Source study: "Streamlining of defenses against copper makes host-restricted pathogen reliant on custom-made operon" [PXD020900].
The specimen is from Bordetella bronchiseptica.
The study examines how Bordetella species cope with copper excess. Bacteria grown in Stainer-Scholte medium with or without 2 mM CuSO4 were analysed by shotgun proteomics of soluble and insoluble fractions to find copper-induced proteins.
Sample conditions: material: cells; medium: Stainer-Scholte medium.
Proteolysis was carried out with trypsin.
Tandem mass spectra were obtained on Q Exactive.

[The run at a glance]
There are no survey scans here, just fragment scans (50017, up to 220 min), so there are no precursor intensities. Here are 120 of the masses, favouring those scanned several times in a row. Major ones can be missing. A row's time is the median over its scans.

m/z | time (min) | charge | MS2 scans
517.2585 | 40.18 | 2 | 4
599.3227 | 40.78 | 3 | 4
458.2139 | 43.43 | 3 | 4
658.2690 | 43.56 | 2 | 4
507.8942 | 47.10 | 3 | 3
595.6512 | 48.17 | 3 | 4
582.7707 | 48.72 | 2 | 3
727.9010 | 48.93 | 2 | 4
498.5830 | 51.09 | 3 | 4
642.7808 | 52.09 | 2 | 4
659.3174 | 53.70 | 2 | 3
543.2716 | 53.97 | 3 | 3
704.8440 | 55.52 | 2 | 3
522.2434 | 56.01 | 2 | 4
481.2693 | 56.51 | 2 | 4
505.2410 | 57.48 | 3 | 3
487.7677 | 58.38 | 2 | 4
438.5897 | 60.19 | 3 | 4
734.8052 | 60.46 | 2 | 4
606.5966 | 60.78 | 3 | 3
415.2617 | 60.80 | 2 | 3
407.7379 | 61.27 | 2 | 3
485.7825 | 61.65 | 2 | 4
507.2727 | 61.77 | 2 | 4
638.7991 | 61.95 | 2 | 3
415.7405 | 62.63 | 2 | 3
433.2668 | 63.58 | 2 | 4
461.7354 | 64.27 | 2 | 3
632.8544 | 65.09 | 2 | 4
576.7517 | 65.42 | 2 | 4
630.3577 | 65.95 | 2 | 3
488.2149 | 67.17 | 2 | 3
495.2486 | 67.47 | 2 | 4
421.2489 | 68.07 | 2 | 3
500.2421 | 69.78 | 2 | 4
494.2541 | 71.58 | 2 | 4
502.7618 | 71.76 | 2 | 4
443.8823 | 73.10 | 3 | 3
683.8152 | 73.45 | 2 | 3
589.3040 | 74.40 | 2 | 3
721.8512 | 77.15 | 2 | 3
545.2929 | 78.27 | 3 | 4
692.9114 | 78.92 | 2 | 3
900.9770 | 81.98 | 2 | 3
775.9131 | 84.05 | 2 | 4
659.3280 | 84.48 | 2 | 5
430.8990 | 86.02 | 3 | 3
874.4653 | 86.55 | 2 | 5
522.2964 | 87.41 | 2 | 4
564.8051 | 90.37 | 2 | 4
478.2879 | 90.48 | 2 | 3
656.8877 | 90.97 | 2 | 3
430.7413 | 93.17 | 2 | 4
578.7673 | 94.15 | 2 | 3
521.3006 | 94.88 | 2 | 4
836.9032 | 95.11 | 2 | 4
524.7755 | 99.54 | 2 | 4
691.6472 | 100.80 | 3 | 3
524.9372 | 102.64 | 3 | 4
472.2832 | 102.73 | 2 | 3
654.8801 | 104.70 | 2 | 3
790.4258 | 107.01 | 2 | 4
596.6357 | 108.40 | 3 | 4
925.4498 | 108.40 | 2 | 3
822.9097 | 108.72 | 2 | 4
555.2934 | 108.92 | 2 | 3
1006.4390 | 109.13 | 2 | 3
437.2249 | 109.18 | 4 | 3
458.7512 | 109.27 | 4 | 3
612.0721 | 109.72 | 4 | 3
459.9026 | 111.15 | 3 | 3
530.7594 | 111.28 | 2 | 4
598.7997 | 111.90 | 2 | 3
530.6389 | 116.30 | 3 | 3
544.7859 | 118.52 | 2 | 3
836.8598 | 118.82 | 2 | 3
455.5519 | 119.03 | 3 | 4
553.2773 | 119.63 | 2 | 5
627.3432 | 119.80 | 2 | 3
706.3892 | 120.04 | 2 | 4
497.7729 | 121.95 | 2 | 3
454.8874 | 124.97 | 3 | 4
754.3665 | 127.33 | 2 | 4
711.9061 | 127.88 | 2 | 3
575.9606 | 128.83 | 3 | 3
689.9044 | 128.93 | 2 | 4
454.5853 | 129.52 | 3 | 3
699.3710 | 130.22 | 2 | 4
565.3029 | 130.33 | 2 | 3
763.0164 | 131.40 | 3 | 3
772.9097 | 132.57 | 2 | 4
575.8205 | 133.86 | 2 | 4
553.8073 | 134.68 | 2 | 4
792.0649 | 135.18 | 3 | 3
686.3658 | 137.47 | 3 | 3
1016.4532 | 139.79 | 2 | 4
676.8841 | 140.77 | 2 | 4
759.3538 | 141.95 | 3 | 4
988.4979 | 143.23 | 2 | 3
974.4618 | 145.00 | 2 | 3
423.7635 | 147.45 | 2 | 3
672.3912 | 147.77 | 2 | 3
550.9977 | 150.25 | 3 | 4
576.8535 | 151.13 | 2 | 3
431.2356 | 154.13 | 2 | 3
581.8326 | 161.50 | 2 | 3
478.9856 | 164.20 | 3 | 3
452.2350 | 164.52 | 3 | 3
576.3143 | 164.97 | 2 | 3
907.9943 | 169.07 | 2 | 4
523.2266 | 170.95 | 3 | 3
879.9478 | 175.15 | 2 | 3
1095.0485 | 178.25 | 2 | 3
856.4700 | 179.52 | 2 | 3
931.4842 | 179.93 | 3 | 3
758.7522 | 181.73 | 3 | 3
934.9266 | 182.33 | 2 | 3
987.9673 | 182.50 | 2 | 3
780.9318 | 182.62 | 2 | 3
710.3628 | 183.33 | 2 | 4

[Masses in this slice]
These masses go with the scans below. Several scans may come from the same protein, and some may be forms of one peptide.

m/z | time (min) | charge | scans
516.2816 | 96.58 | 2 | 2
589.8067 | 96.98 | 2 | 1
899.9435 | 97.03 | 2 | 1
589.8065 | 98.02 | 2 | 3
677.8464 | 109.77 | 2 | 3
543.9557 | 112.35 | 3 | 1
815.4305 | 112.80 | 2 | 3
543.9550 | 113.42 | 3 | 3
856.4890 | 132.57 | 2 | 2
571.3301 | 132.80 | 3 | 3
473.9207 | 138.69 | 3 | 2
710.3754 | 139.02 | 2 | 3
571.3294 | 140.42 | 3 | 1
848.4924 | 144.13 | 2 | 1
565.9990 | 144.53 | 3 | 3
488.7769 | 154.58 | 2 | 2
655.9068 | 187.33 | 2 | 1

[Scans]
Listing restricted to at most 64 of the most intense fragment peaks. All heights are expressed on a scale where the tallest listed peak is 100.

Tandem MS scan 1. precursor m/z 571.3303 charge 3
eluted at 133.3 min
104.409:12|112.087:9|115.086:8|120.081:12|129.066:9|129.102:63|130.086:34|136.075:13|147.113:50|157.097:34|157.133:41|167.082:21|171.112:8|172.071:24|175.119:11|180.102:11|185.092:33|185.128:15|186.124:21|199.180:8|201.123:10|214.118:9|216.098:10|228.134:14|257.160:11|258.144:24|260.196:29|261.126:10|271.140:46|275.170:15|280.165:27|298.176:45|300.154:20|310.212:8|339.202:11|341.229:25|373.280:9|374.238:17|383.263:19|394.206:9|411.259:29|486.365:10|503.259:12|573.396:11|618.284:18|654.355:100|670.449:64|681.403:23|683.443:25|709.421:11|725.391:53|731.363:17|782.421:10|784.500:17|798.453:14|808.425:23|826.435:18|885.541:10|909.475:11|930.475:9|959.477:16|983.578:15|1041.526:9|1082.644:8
Interpreted peaks: 129.102: a2; 130.086: y1-NH3; 147.113: y1; 157.097: b2; 257.160: y2-H2O; 258.144: y2-NH3; 271.140: b3; 275.170: y2; 310.212: int(PLV); 374.238: y3; 683.443: y6; 798.453: y15-NH3^2; 983.578: y9; 1082.644: y10
Proposed peptides:
  VGNVIM[+15.9949]VGKDPLVVQK (confidence 99%)
Probably mixed in: ALRPTDATTNPSLILK (3+), giving 185.128: b2; 260.196: y2; 341.229: b3; 373.280: y3; 486.365: y4; 573.396: y5; 654.355: b6; 670.449: y6; 725.391: b7; 826.435: b8; 885.541: y8; 1041.526: b10

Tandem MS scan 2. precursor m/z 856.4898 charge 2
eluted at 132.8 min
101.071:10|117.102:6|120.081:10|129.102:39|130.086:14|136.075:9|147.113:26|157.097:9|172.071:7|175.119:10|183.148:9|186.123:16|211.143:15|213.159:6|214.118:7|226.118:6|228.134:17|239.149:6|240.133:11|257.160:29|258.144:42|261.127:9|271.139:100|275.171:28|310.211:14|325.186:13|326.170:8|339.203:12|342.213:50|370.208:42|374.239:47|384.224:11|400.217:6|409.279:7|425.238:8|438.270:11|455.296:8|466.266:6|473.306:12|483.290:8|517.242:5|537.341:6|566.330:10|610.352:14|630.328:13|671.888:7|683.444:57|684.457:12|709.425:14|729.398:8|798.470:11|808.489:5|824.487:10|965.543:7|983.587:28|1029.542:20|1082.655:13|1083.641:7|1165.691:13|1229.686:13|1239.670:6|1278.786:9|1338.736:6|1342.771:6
Same neutral mass as scan 1, in a different charge state and at about the same time. Shared peaks include scan 1's b2, b3, y1, y2, y3, y6, y9 and y10.
Interpreted peaks: 101.071: immonium Q; 129.102: a2; 130.086: y1-NH3; 147.113: y1; 157.097: b2; 172.071: int(GN); 183.148: int(PL-CO); 186.123: int(GK); 211.143: int(PL); 213.159: int(VI); 214.118: int(NV); 228.134: int(VQ); 257.160: y2-H2O; 258.144: y2-NH3; 261.127: int(IM[+15.9949]); 271.139: b3; 275.171: y2; 310.211: int(PLV); 326.170: int(DPL); 342.213: a4; 370.208: b4; 374.239: y3; 384.224: int(GNVI); 400.217: int(VGKD); 409.279: int(PLVV); 425.238: int(DPLV); 455.296: y4-H2O; 466.266: b5-NH3; 473.306: y4; 483.290: b5; 537.341: int(PLVVQ); 566.330: b6-CH4SO; 630.328: b6; 671.888: y12^2; 683.444: y6; 729.398: b7; 798.470: y7; 824.487: parent-CH4SO^2; 965.543: b10-CH4SO; 983.587: y9; 1029.542: b10; 1082.655: y10; 1165.691: y11-CH4SO; 1229.686: y11; 1239.670: b12; 1338.736: b13; 1342.771: y12
Proposed peptides:
  VGNVIM[+15.9949]VGKDPLVVQK (confidence 99%)

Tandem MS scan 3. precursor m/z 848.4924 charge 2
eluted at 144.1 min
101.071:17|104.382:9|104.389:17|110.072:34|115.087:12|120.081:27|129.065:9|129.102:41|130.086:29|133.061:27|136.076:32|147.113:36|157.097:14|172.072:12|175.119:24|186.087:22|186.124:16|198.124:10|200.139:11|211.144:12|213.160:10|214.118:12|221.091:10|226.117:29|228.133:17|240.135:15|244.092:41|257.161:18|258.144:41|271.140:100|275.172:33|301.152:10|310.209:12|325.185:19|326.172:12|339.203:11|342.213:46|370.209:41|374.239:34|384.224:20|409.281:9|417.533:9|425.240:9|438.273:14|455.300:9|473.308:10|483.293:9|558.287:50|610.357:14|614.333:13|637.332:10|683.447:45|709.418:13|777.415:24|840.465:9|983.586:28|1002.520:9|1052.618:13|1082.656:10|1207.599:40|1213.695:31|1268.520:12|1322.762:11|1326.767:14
Relative to scan 2, the neutral mass is about 15.99 Da lighter. Recurring here: that scan's b5, y1, y2, y3, y4, y6, y9 and y10. Shifted by that mass: that scan's b6 to 614.333, y11 to 1213.695.
Interpreted peaks: 101.071: immonium Q; 129.102: a2; 130.086: y1-NH3; 147.113: y1; 157.097: b2; 257.161: y2-H2O; 258.144: y2-NH3; 271.140: b3; 275.172: y2; 301.152: int(GKD); 326.172: int(DPL); 342.213: a4; 370.209: b4; 374.239: y3; 384.224: int(GNVI); 409.281: int(PLVV); 425.240: int(DPLV); 455.300: y4-H2O; 473.308: y4; 483.293: b5; 614.333: b6; 683.447: y6; 983.586: y9; 1082.656: y10; 1213.695: y11
Proposed peptides:
  VGNVIMVGKDPLVVQK (confidence 99%)

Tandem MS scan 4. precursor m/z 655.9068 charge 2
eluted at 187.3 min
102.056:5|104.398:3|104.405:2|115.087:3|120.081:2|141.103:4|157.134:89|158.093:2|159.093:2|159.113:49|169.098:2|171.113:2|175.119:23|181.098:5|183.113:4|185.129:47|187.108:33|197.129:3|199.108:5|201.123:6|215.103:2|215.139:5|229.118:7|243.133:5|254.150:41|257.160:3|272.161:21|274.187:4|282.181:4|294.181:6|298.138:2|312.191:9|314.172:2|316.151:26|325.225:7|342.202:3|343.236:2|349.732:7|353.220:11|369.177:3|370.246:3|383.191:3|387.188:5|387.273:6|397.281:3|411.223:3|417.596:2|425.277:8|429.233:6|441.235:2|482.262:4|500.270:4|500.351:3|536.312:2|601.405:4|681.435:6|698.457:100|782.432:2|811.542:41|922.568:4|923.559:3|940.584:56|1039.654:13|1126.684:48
Interpreted peaks: 102.056: immonium E; 157.134: a2; 158.093: y1-NH3; 159.113: int(SV-CO); 169.098: int(SV-H2O); 171.113: int(PT-CO); 175.119: y1; 181.098: int(PT-H2O); 183.113: int(IS-H2O); 185.129: b2; 187.108: int(SV); 197.129: int(TI-H2O); 199.108: int(PT); 201.123: int(IS); 215.139: int(TI); 229.118: int(VE); 243.133: int(EL); 254.150: b3-H2O; 257.160: y2-NH3; 272.161: b3; 274.187: y2; 294.181: int(LPT-H2O); 298.138: int(SVE-H2O); 312.191: int(LPT); 316.151: int(SVE); 342.202: int(VEL); 349.732: y6^2; 353.220: b4-H2O; 370.246: y3-NH3; 387.273: y3; 425.277: int(LPTI); 429.233: int(ISVE); 441.235: int(ELPT); 482.262: b5-H2O; 500.270: b5; 601.405: y5; 681.435: y6-NH3; 698.457: y6; 811.542: y7; 922.568: y8-H2O; 923.559: y8-NH3; 940.584: y8; 1039.654: y9; 1126.684: y10
Proposed peptides:
  AISVELPTILVR (confidence 99%)

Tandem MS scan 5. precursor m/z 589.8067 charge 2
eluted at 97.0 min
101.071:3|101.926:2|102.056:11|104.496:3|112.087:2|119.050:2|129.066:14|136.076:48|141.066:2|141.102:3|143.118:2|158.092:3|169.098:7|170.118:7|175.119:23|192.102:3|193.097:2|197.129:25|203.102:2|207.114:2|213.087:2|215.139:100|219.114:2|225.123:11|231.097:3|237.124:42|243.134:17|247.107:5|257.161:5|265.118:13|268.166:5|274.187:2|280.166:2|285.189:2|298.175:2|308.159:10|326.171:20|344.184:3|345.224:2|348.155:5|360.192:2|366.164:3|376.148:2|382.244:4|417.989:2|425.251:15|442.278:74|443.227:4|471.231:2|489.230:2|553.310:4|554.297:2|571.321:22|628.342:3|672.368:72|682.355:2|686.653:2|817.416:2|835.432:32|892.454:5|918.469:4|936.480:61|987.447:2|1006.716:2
Interpreted peaks: 102.056: a1; 112.087: immonium R-NH3; 136.076: immonium Y; 141.102: int(PA-CO); 158.092: y1-NH3; 169.098: int(PA); 175.119: y1; 203.102: int(TE-CO); 213.087: int(TE-H2O); 215.139: a2; 225.123: b2-H2O; 231.097: int(TE); 237.124: int(TY-CO); 243.134: b2; 247.107: int(TY-H2O); 257.161: y2-NH3; 265.118: int(TY); 268.166: int(PAV); 274.187: y2; 326.171: b3-H2O; 344.184: b3; 345.224: y3; 348.155: int(TYT-H2O); 366.164: int(TYT); 425.251: y4-NH3; 442.278: y4; 489.230: b4-H2O; 553.310: y5-H2O; 554.297: y5-NH3; 571.321: y5; 672.368: y6; 817.416: y7-H2O; 835.432: y7; 918.469: y8-H2O; 936.480: y8
Proposed peptides:
  EITYTEPAVR (confidence 99%)

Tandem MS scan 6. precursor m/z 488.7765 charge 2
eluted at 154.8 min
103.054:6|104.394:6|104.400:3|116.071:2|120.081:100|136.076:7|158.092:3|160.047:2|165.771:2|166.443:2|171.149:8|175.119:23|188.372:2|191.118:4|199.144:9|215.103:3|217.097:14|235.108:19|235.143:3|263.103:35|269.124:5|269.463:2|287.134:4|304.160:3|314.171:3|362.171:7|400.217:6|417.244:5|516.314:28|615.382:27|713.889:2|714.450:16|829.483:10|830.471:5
Interpreted peaks: 120.081: immonium F; 158.092: y1-NH3; 171.149: int(VV-CO); 175.119: y1; 199.144: int(VV); 215.103: int(DV); 235.108: a2; 263.103: b2; 287.134: y2-NH3; 304.160: y2; 314.171: int(DVV); 362.171: b3; 400.217: y3-NH3; 417.244: y3; 516.314: y4; 615.382: y5; 714.450: y6; 829.483: y7
Proposed peptides:
  FDVVVLER (confidence 99%)

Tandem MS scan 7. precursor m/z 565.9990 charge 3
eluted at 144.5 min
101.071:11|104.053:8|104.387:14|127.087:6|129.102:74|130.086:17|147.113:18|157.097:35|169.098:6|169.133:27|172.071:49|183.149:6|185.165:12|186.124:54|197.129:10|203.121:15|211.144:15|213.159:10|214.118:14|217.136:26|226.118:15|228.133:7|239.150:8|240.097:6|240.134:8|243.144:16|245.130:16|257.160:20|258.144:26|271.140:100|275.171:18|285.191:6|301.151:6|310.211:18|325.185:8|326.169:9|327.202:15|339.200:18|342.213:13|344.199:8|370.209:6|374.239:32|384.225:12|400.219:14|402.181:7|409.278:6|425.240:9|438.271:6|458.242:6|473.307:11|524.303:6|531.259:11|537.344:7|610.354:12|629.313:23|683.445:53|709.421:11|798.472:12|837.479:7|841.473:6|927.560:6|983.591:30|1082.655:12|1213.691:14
Same neutral mass as scan 3, at another charge and at about the same time. Recurring here: that scan's y1, y2, y3, y4, y6, y9, y10 and y11.
Interpreted peaks: 101.071: immonium Q; 104.053: immonium M; 129.102: a2; 130.086: y1-NH3; 147.113: y1; 157.097: b2; 172.071: int(GN); 183.149: int(PL-CO); 185.165: int(VI-CO); 186.124: int(GK); 211.144: int(PL); 213.159: int(VI); 214.118: int(NV); 217.136: int(IM-CO); 228.133: int(VQ); 243.144: a3; 245.130: int(IM); 257.160: y2-H2O; 258.144: y2-NH3; 271.140: b3; 275.171: y2; 285.191: int(VGK); 301.151: int(GKD); 310.211: int(PLV); 326.169: int(DPL); 327.202: int(NVI); 342.213: a4; 344.199: int(VIM); 370.209: b4; 374.239: y3; 384.225: int(GNVI); 400.219: int(VGKD); 409.278: int(PLVV); 425.240: int(DPLV); 458.242: int(NVIM); 473.307: y4; 683.445: y6; 798.472: y7; 983.591: y9; 1082.655: y10; 1213.691: y11
Proposed peptides:
  VGNVIMVGKDPLVVQK (confidence 99%)

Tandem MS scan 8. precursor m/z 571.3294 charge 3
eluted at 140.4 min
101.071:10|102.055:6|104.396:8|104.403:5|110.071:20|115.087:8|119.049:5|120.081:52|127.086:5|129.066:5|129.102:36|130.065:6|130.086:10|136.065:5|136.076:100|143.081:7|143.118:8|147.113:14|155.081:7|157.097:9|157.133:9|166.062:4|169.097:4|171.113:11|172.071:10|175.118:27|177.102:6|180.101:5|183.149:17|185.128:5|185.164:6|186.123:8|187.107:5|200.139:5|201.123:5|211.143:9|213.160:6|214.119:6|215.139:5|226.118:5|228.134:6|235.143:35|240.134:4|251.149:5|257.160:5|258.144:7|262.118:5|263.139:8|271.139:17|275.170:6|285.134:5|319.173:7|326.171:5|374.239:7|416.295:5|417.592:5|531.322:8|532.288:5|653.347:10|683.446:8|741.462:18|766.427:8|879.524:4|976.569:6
Same neutral mass as scan 2, in a different charge state, but 8 min later. Shared peaks include that scan's b2, b3, y1, y2, y3 and y6.
Interpreted peaks: 101.071: immonium Q; 129.102: a2; 130.086: y1-NH3; 147.113: y1; 157.097: b2; 257.160: y2-H2O; 258.144: y2-NH3; 271.139: b3; 275.170: y2; 374.239: y3; 683.446: y6
Proposed peptides:
  VGNVIM[+15.9949]VGKDPLVVQK (confidence 90%)

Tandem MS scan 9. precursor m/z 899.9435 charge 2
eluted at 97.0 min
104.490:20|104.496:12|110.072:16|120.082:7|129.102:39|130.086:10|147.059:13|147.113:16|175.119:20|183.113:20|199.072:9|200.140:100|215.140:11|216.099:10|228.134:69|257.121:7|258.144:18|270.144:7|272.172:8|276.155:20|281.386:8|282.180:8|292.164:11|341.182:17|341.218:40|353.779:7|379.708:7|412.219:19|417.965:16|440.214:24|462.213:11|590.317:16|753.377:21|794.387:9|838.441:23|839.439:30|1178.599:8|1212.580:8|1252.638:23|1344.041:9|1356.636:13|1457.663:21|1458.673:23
Interpreted peaks: 129.102: y1-H2O; 130.086: y1-NH3; 147.113: y1; 200.140: a2; 215.140: int(LT); 228.134: b2; 258.144: y2-H2O; 276.155: y2; 292.164: int(YK); 341.218: b3; 462.213: y4; 590.317: y5; 753.377: y6; 1212.580: y11; 1356.636: y13; 1457.663: y14; 1458.673: y14 isotope
Proposed peptides:
  NLLTGSGSESVYKADEK picked at isotope +1 (confidence 99%)

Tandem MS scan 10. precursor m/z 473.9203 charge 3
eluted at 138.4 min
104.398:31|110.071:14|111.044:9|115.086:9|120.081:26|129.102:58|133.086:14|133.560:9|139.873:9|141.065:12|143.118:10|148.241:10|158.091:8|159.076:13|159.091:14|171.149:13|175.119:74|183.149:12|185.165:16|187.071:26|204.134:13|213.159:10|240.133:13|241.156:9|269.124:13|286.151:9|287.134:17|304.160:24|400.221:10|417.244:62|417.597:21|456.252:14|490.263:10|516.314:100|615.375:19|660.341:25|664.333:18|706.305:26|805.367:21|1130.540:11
Relative to scan 6, this peptide measures about 443.20 Da heavier. The peaks in common include that scan's y1, y2, y3, y4 and y5. Shifted by that mass: that scan's b2 to 706.305 (b6 here), b3 to 805.367 (b7 here).
Interpreted peaks: 120.081: immonium F; 158.091: y1-NH3; 159.076: a2; 175.119: y1; 185.165: int(VL-CO); 187.071: b2; 213.159: int(VL); 286.151: y2-H2O; 287.134: y2-NH3; 304.160: y2; 400.221: y3-NH3; 417.244: y3; 490.263: int(KFDV); 516.314: y4; 615.375: y5; 706.305: b6; 805.367: b7
Proposed peptides:
  ADEKFDVVVLER (confidence 99%)

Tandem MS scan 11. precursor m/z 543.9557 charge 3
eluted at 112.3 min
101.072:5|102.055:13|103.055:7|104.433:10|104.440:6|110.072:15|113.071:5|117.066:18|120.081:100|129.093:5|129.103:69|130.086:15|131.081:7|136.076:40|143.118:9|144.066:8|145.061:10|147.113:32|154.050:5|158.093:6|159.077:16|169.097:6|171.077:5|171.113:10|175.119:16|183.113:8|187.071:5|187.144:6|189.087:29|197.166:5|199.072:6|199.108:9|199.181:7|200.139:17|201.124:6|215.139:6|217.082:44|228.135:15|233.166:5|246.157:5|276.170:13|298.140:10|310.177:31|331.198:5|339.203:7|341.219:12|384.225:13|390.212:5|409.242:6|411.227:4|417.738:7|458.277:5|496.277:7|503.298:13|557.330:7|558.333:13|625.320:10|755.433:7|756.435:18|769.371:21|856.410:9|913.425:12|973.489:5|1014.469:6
Interpreted peaks: 102.055: immonium E; 120.081: immonium F; 129.103: y1-H2O; 130.086: y1-NH3; 136.076: immonium Y; 147.113: y1; 276.170: b2; 310.177: y2; 341.219: int(NLL); 390.212: b3; 409.242: y3; 496.277: y4; 503.298: b4; 625.320: y5; 756.435: b7-H2O; 769.371: y7; 856.410: y8; 913.425: y9; 1014.469: y10
Proposed peptides:
  FKNLLTGSGSESVYK (confidence 99%)

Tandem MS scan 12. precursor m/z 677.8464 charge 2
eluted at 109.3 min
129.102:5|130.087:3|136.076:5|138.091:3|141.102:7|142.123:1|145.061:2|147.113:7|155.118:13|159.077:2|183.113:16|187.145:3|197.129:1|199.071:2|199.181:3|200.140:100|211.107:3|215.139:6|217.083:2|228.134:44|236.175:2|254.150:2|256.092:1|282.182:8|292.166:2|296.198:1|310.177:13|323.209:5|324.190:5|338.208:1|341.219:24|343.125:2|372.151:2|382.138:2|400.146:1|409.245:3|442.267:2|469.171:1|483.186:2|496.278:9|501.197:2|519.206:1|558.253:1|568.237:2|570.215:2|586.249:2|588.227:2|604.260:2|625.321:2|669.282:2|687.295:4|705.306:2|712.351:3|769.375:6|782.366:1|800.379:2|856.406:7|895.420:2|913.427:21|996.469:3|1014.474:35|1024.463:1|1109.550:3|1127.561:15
Relative to scan 11, the neutral mass is about 275.17 Da lighter. The peaks in common include scan 11's y2, y3, y4, y5, y7, y8, y9 and y10. Moved by the same mass: that scan's b4 to 228.134 (b2 here).
Interpreted peaks: 129.102: y1-H2O; 130.087: y1-NH3; 136.076: immonium Y; 145.061: int(GS); 147.113: y1; 159.077: int(TG); 187.145: int(LT-CO); 197.129: int(LT-H2O); 199.071: int(SE-H2O); 200.140: a2; 211.107: b2-NH3; 215.139: int(LT); 217.083: int(SE); 228.134: b2; 292.166: y2-H2O; 310.177: y2; 323.209: b3-H2O; 324.190: b3-NH3; 341.219: b3; 409.245: y3; 442.267: b4; 496.278: y4; 625.321: y5; 712.351: y6; 769.375: y7; 856.406: y8; 895.420: y9-H2O; 913.427: y9; 996.469: y10-H2O; 1014.474: y10; 1109.550: y11-H2O; 1127.561: y11
Proposed peptides:
  NLLTGSGSESVYK (confidence 99%)

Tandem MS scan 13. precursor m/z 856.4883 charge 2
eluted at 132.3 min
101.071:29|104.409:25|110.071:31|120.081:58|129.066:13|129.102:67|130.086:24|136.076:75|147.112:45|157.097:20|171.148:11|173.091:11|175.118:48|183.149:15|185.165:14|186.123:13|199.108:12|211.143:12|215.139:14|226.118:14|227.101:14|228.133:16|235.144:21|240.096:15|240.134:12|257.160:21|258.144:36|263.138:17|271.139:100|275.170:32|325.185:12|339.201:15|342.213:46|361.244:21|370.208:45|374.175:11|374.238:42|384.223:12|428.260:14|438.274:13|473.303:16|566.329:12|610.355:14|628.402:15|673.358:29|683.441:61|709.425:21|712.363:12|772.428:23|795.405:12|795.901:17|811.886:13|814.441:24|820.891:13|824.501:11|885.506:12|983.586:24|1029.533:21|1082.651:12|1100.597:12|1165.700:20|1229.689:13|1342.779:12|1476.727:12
The same precursor as scan 2. The peaks in common include that scan's y2, y3, y4, y6, y9, y10, y11 and y12.
Interpreted peaks: 101.071: immonium Q; 129.102: a2; 130.086: y1-NH3; 147.112: y1; 157.097: b2; 257.160: y2-H2O; 258.144: y2-NH3; 271.139: b3; 275.170: y2; 342.213: a4; 370.208: b4; 374.238: y3; 384.223: int(GNVI); 473.303: y4; 566.329: b6-CH4SO; 683.441: y6; 712.363: b7-NH3; 983.586: y9; 1029.533: b10; 1082.651: y10; 1229.689: y11; 1342.779: y12
Proposed peptides:
  VGNVIM[+15.9949]VGKDPLVVQK (confidence 99%)

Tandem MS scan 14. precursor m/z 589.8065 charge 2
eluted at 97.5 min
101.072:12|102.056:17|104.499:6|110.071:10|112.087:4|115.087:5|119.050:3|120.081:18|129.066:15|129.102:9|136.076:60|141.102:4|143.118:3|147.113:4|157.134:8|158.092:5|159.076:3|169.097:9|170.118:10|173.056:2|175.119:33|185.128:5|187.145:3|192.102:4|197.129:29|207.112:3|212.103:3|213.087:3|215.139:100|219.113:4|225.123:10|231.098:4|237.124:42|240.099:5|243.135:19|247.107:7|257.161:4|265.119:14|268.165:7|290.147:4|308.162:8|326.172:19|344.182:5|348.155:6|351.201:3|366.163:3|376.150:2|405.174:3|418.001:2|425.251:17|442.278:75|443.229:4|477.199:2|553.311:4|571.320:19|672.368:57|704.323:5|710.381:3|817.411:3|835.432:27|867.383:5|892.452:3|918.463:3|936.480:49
The same precursor as scan 5. Recurring here: that scan's b2, b3, y1, y4, y5, y6, y7 and y8.
Interpreted peaks: 102.056: a1; 112.087: immonium R-NH3; 136.076: immonium Y; 141.102: int(PA-CO); 158.092: y1-NH3; 169.097: int(PA); 175.119: y1; 213.087: int(TE-H2O); 215.139: a2; 225.123: b2-H2O; 231.098: int(TE); 237.124: int(TY-CO); 243.135: b2; 247.107: int(TY-H2O); 257.161: y2-NH3; 265.119: int(TY); 268.165: int(PAV); 326.172: b3-H2O; 344.182: b3; 348.155: int(TYT-H2O); 366.163: int(TYT); 425.251: y4-NH3; 442.278: y4; 553.311: y5-H2O; 571.320: y5; 672.368: y6; 835.432: y7; 918.463: y8-H2O; 936.480: y8
Proposed peptides:
  EITYTEPAVR (confidence 99%)

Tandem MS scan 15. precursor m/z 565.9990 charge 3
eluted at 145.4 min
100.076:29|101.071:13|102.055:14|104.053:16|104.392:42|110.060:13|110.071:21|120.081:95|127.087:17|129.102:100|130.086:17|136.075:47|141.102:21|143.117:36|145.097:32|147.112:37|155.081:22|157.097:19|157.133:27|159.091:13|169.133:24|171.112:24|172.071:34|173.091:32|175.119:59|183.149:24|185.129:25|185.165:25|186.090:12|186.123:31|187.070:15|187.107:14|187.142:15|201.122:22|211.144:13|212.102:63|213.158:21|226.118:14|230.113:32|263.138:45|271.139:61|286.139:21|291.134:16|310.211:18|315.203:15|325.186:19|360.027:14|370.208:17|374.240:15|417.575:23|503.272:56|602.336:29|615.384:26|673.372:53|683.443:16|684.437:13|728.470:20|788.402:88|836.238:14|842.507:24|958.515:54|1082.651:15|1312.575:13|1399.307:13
Same precursor as scan 7. The peaks in common include scan 7's b2, b3, b4, y1, y3, y6 and y10.
Interpreted peaks: 101.071: immonium Q; 104.053: immonium M; 129.102: a2; 130.086: y1-NH3; 147.112: y1; 157.097: b2; 271.139: b3; 370.208: b4; 374.240: y3; 683.443: y6; 1082.651: y10
Proposed peptides:
  VGNVIMVGKDPLVVQK (confidence 90%)

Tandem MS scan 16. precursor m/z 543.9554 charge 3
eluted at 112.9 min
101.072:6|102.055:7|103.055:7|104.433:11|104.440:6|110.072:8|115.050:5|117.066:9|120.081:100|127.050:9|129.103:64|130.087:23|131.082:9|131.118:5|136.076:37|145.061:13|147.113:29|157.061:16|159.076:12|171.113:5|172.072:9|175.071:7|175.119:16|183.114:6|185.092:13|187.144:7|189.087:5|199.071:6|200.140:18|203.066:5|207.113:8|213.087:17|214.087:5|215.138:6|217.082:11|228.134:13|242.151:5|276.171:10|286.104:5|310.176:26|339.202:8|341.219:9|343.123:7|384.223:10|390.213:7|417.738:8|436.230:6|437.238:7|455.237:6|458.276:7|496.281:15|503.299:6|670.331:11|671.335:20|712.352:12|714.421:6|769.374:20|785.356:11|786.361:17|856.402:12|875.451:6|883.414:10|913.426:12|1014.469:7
Same precursor as scan 11. The peaks in common include that scan's b4, y1, y2, y4, y7, y8, y9 and y10.
Interpreted peaks: 102.055: immonium E; 120.081: immonium F; 129.103: y1-H2O; 130.087: y1-NH3; 136.076: immonium Y; 147.113: y1; 276.171: b2; 310.176: y2; 341.219: int(NLL); 390.213: b3; 496.281: y4; 503.299: b4; 712.352: y6; 769.374: y7; 856.402: y8; 913.426: y9; 1014.469: y10
Proposed peptides:
  FKNLLTGSGSESVYK (confidence 99%)

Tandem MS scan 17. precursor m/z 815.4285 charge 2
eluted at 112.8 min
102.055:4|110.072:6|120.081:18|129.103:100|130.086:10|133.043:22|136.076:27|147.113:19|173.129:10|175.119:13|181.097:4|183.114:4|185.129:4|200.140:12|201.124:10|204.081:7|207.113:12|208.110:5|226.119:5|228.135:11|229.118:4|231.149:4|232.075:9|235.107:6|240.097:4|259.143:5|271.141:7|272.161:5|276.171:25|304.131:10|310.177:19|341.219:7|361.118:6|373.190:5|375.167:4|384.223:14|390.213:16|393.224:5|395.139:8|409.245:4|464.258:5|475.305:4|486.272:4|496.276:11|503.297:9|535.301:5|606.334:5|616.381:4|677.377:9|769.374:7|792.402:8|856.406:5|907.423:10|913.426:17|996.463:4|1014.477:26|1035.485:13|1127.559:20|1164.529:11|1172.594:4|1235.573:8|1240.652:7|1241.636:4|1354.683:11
Same neutral mass as scan 16, at another charge and at about the same time. Recurring here: scan 16's b4, y1, y2, y4, y7, y8, y9 and y10.
Interpreted peaks: 102.055: immonium E; 120.081: immonium F; 129.103: y1-H2O; 130.086: y1-NH3; 136.076: immonium Y; 147.113: y1; 200.140: int(NL-CO); 228.135: int(NL); 259.143: b2-NH3; 272.161: int(LTG); 276.171: b2; 310.177: y2; 341.219: int(NLL); 373.190: b3-NH3; 390.213: b3; 409.245: y3; 475.305: a4; 486.272: b4-NH3; 496.276: y4; 503.297: b4; 616.381: b5; 769.374: y7; 856.406: y8; 913.426: y9; 996.463: y10-H2O; 1014.477: y10; 1127.559: y11; 1240.652: y12; 1354.683: y13
Proposed peptides:
  FKNLLTGSGSESVYK (confidence 99%)

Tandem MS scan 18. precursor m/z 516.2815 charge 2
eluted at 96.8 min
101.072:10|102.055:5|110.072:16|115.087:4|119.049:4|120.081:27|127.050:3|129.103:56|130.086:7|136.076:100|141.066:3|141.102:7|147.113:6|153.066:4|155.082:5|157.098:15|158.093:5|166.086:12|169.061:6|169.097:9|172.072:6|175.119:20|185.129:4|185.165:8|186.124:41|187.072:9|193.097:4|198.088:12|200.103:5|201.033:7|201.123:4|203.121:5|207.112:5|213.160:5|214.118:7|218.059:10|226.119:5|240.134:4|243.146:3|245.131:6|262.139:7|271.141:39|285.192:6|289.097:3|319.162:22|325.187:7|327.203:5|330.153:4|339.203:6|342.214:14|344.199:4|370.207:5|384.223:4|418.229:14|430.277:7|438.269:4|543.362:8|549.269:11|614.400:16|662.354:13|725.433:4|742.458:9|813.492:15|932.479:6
Compared with scan 3, the neutral mass is about 664.42 Da lighter. Recurring here: that scan's b2, b3 and b4. Shifted by that mass: scan 3's y9 to 319.162 (y3 here), y10 to 418.229 (y4 here), y11 to 549.269 (y5 here).
Interpreted peaks: 129.103: a2; 157.098: b2; 243.146: a3; 262.139: y2; 271.141: b3; 285.192: int(VGK); 319.162: y3; 327.203: int(NVI); 342.214: a4; 344.199: int(VIM); 370.207: b4; 384.223: int(GNVI); 418.229: y4; 549.269: y5; 662.354: y6; 932.479: y9
Proposed peptides:
  VGNVIMVGKD (confidence 99%)

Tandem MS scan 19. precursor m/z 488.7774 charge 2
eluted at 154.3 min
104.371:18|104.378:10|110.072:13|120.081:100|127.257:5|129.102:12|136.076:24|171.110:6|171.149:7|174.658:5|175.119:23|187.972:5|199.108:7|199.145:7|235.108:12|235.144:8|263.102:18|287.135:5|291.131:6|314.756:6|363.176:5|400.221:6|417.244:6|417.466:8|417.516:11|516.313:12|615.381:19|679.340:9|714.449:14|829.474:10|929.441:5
Same precursor as scan 6. The peaks in common include that scan's b2, y1, y3, y4, y5, y6 and y7.
Interpreted peaks: 120.081: immonium F; 171.149: int(VV-CO); 175.119: y1; 199.145: int(VV); 235.108: a2; 263.102: b2; 287.135: y2-NH3; 400.221: y3-NH3; 417.244: y3; 516.313: y4; 615.381: y5; 714.449: y6; 829.474: y7
Proposed peptides:
  FDVVVLER (confidence 99%)

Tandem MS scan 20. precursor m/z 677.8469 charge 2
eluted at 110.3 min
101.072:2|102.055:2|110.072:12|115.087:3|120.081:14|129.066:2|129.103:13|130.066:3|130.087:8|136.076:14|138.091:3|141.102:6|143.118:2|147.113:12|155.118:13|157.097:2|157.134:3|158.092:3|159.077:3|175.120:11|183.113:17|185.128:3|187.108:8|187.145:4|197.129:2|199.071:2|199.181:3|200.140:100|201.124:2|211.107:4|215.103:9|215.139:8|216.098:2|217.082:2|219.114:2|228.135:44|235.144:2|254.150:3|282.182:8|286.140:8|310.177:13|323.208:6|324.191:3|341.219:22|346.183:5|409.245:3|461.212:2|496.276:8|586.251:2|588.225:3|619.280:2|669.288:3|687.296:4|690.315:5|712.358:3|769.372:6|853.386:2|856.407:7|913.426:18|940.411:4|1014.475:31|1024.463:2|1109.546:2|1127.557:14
Same precursor as scan 12. Recurring here: that scan's y3, y4, y6, y7, y8, y9, y10 and y11.
Interpreted peaks: 102.055: immonium E; 129.103: y1-H2O; 130.087: y1-NH3; 136.076: immonium Y; 147.113: y1; 159.077: int(TG); 187.108: int(SV); 187.145: int(LT-CO); 197.129: int(LT-H2O); 199.071: int(SE-H2O); 200.140: a2; 211.107: b2-NH3; 215.139: int(LT); 217.082: int(SE); 228.135: b2; 310.177: y2; 323.208: b3-H2O; 324.191: b3-NH3; 341.219: b3; 409.245: y3; 496.276: y4; 712.358: y6; 769.372: y7; 856.407: y8; 913.426: y9; 1014.475: y10; 1109.546: y11-H2O; 1127.557: y11
Proposed peptides:
  NLLTGSGSESVYK (confidence 99%)

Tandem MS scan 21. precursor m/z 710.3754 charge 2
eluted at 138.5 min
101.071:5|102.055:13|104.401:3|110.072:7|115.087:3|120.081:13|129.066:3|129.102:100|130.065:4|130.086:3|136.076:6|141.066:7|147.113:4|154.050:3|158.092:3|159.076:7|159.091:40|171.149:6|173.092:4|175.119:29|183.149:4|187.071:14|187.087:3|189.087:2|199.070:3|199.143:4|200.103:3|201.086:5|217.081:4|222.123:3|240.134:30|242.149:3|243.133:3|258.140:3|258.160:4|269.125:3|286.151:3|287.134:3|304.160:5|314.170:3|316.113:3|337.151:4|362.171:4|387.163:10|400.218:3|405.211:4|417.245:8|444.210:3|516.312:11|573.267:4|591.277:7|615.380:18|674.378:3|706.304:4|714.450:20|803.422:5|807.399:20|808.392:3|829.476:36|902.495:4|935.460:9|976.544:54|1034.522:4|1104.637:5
The same neutral mass as scan 10, at another charge and at about the same time. Recurring here: that scan's b2, b6, y1, y2, y3, y4 and y5.
Interpreted peaks: 102.055: immonium E; 120.081: immonium F; 158.092: y1-NH3; 159.076: a2; 171.149: int(VV-CO); 175.119: y1; 187.071: b2; 199.143: int(VV); 243.133: int(LE); 286.151: y2-H2O; 287.134: y2-NH3; 304.160: y2; 314.170: int(DVV); 316.113: b3; 362.171: int(FDV); 400.218: y3-NH3; 405.211: int(EKF); 417.245: y3; 444.210: b4; 516.312: y4; 573.267: b5-H2O; 591.277: b5; 615.380: y5; 706.304: b6; 714.450: y6; 829.476: y7; 976.544: y8; 1104.637: y9
Proposed peptides:
  ADEKFDVVVLER (confidence 99%)

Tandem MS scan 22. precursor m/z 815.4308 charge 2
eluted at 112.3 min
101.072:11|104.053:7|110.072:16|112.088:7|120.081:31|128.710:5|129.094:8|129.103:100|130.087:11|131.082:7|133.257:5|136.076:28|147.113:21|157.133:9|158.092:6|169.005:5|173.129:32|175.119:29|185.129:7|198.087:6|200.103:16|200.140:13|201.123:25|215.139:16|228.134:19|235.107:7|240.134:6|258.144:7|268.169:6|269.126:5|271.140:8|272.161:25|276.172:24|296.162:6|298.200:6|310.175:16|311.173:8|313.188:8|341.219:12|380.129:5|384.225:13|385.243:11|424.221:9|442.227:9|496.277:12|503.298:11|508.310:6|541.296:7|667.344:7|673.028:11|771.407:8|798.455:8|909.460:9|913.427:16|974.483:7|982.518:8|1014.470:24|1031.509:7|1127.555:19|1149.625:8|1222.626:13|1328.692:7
The same neutral mass as scan 11, in a different charge state and at about the same time. Recurring here: that scan's b2, b4, y1, y2, y4, y9 and y10.
Interpreted peaks: 120.081: immonium F; 129.103: y1-H2O; 130.087: y1-NH3; 136.076: immonium Y; 147.113: y1; 272.161: int(LTG); 276.172: b2; 310.175: y2; 341.219: int(NLL); 385.243: int(LLTG); 496.277: y4; 503.298: b4; 913.427: y9; 1014.470: y10; 1127.555: y11; 1222.626: y12-H2O
Proposed peptides:
  FKNLLTGSGSESVYK (confidence 99%)

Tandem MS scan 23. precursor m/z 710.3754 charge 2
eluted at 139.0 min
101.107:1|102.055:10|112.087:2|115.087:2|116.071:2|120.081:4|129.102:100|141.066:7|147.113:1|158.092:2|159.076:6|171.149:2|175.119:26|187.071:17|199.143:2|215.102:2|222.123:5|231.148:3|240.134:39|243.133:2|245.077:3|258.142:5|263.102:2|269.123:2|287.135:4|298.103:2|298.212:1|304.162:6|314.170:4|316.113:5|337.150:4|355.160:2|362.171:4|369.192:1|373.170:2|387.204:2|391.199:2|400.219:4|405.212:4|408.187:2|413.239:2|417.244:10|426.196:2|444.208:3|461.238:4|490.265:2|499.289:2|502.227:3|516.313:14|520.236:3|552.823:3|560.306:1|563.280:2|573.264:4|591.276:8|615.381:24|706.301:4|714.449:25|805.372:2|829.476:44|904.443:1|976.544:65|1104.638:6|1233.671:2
Same precursor as scan 21. The peaks in common include scan 21's y2, y3, y4, y5, y6, y7, y8 and y9.
Interpreted peaks: 101.107: immonium K; 102.055: immonium E; 112.087: immonium R-NH3; 120.081: immonium F; 158.092: y1-NH3; 159.076: a2; 171.149: int(VV-CO); 175.119: y1; 187.071: b2; 199.143: int(VV); 215.102: int(DV); 243.133: int(LE); 245.077: int(DE); 263.102: int(FD); 287.135: y2-NH3; 298.103: b3-H2O; 298.212: int(VVV); 304.162: y2; 314.170: int(DVV); 316.113: b3; 355.160: int(DEK-H2O); 362.171: int(FDV); 373.170: int(DEK); 387.204: int(EKF-H2O); 391.199: int(KFD); 400.219: y3-NH3; 405.212: int(EKF); 413.239: int(DVVV); 417.244: y3; 426.196: b4-H2O; 444.208: b4; 461.238: int(FDVV); 490.265: int(KFDV); 499.289: y4-NH3; 516.313: y4; 520.236: int(DEKF); 552.823: y9^2; 563.280: a5; 573.264: b5-H2O; 591.276: b5; 615.381: y5; 706.301: b6; 714.449: y6; 805.372: b7; 829.476: y7; 904.443: b8; 976.544: y8; 1104.638: y9; 1233.671: y10
Proposed peptides:
  ADEKFDVVVLER (confidence 99%)

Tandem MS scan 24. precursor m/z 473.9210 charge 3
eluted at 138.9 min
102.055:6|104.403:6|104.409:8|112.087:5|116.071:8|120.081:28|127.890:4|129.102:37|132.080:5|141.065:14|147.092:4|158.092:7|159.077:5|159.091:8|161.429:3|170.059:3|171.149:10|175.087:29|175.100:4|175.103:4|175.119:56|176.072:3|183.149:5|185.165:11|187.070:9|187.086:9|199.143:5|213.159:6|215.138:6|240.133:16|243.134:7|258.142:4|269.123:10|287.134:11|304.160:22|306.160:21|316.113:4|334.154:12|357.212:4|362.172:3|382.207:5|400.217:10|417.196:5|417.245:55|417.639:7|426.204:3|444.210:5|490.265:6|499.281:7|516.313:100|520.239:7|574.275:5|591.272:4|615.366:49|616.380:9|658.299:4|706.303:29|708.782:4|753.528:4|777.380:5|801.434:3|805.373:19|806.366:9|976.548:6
Same precursor as scan 10. Shared peaks include scan 10's b2, b6, b7, y1, y2, y3 and y4.
Interpreted peaks: 102.055: immonium E; 112.087: immonium R-NH3; 120.081: immonium F; 158.092: y1-NH3; 159.077: a2; 171.149: int(VV-CO); 175.119: y1; 185.165: int(VL-CO); 187.070: b2; 199.143: int(VV); 213.159: int(VL); 215.138: int(LE-CO); 240.133: int(EK-H2O); 243.134: int(LE); 258.142: int(EK); 287.134: y2-NH3; 304.160: y2; 316.113: b3; 362.172: int(FDV); 400.217: y3-NH3; 417.245: y3; 444.210: b4; 490.265: int(KFDV); 499.281: y4-NH3; 516.313: y4; 520.239: int(DEKF); 591.272: b5; 706.303: b6; 777.380: a7; 805.373: b7; 976.548: y8
Proposed peptides:
  ADEKFDVVVLER (confidence 99%)

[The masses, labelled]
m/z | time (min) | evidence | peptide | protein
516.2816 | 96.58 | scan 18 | VGNVIMVGKD | efp
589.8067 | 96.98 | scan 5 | EITYTEPAVR | efp
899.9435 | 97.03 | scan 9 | NLLTGSGSESVYKADEK picked at isotope +1 | efp
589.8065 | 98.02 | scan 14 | EITYTEPAVR | efp
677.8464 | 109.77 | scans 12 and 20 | NLLTGSGSESVYK | efp
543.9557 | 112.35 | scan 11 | FKNLLTGSGSESVYK | efp
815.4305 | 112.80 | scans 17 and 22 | FKNLLTGSGSESVYK | efp
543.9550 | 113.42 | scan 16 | FKNLLTGSGSESVYK | efp
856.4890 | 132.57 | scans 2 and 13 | VGNVIM[+15.9949]VGKDPLVVQK | efp
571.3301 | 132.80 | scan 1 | VGNVIM[+15.9949]VGKDPLVVQK | efp
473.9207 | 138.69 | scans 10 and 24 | ADEKFDVVVLER | efp
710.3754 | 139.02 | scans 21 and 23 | ADEKFDVVVLER | efp
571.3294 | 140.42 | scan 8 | VGNVIM[+15.9949]VGKDPLVVQK | efp
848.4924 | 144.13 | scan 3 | VGNVIMVGKDPLVVQK | efp
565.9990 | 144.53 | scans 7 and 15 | VGNVIMVGKDPLVVQK | efp
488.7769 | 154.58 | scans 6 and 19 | FDVVVLER | efp
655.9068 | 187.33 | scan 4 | AISVELPTILVR | efp

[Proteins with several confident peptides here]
- Scans 1, 2, 3, 4, 5, 6, 7, 8, 9, 10, 11, 12, 13, 14, 15, 16, 17, 18, 19, 20, 21, 22, 23 and 24: 9 peptides of Elongation factor P (efp, Q7WLA9). These scans cover residues 9-24, 41-67 and 119-140 of its 185 residues.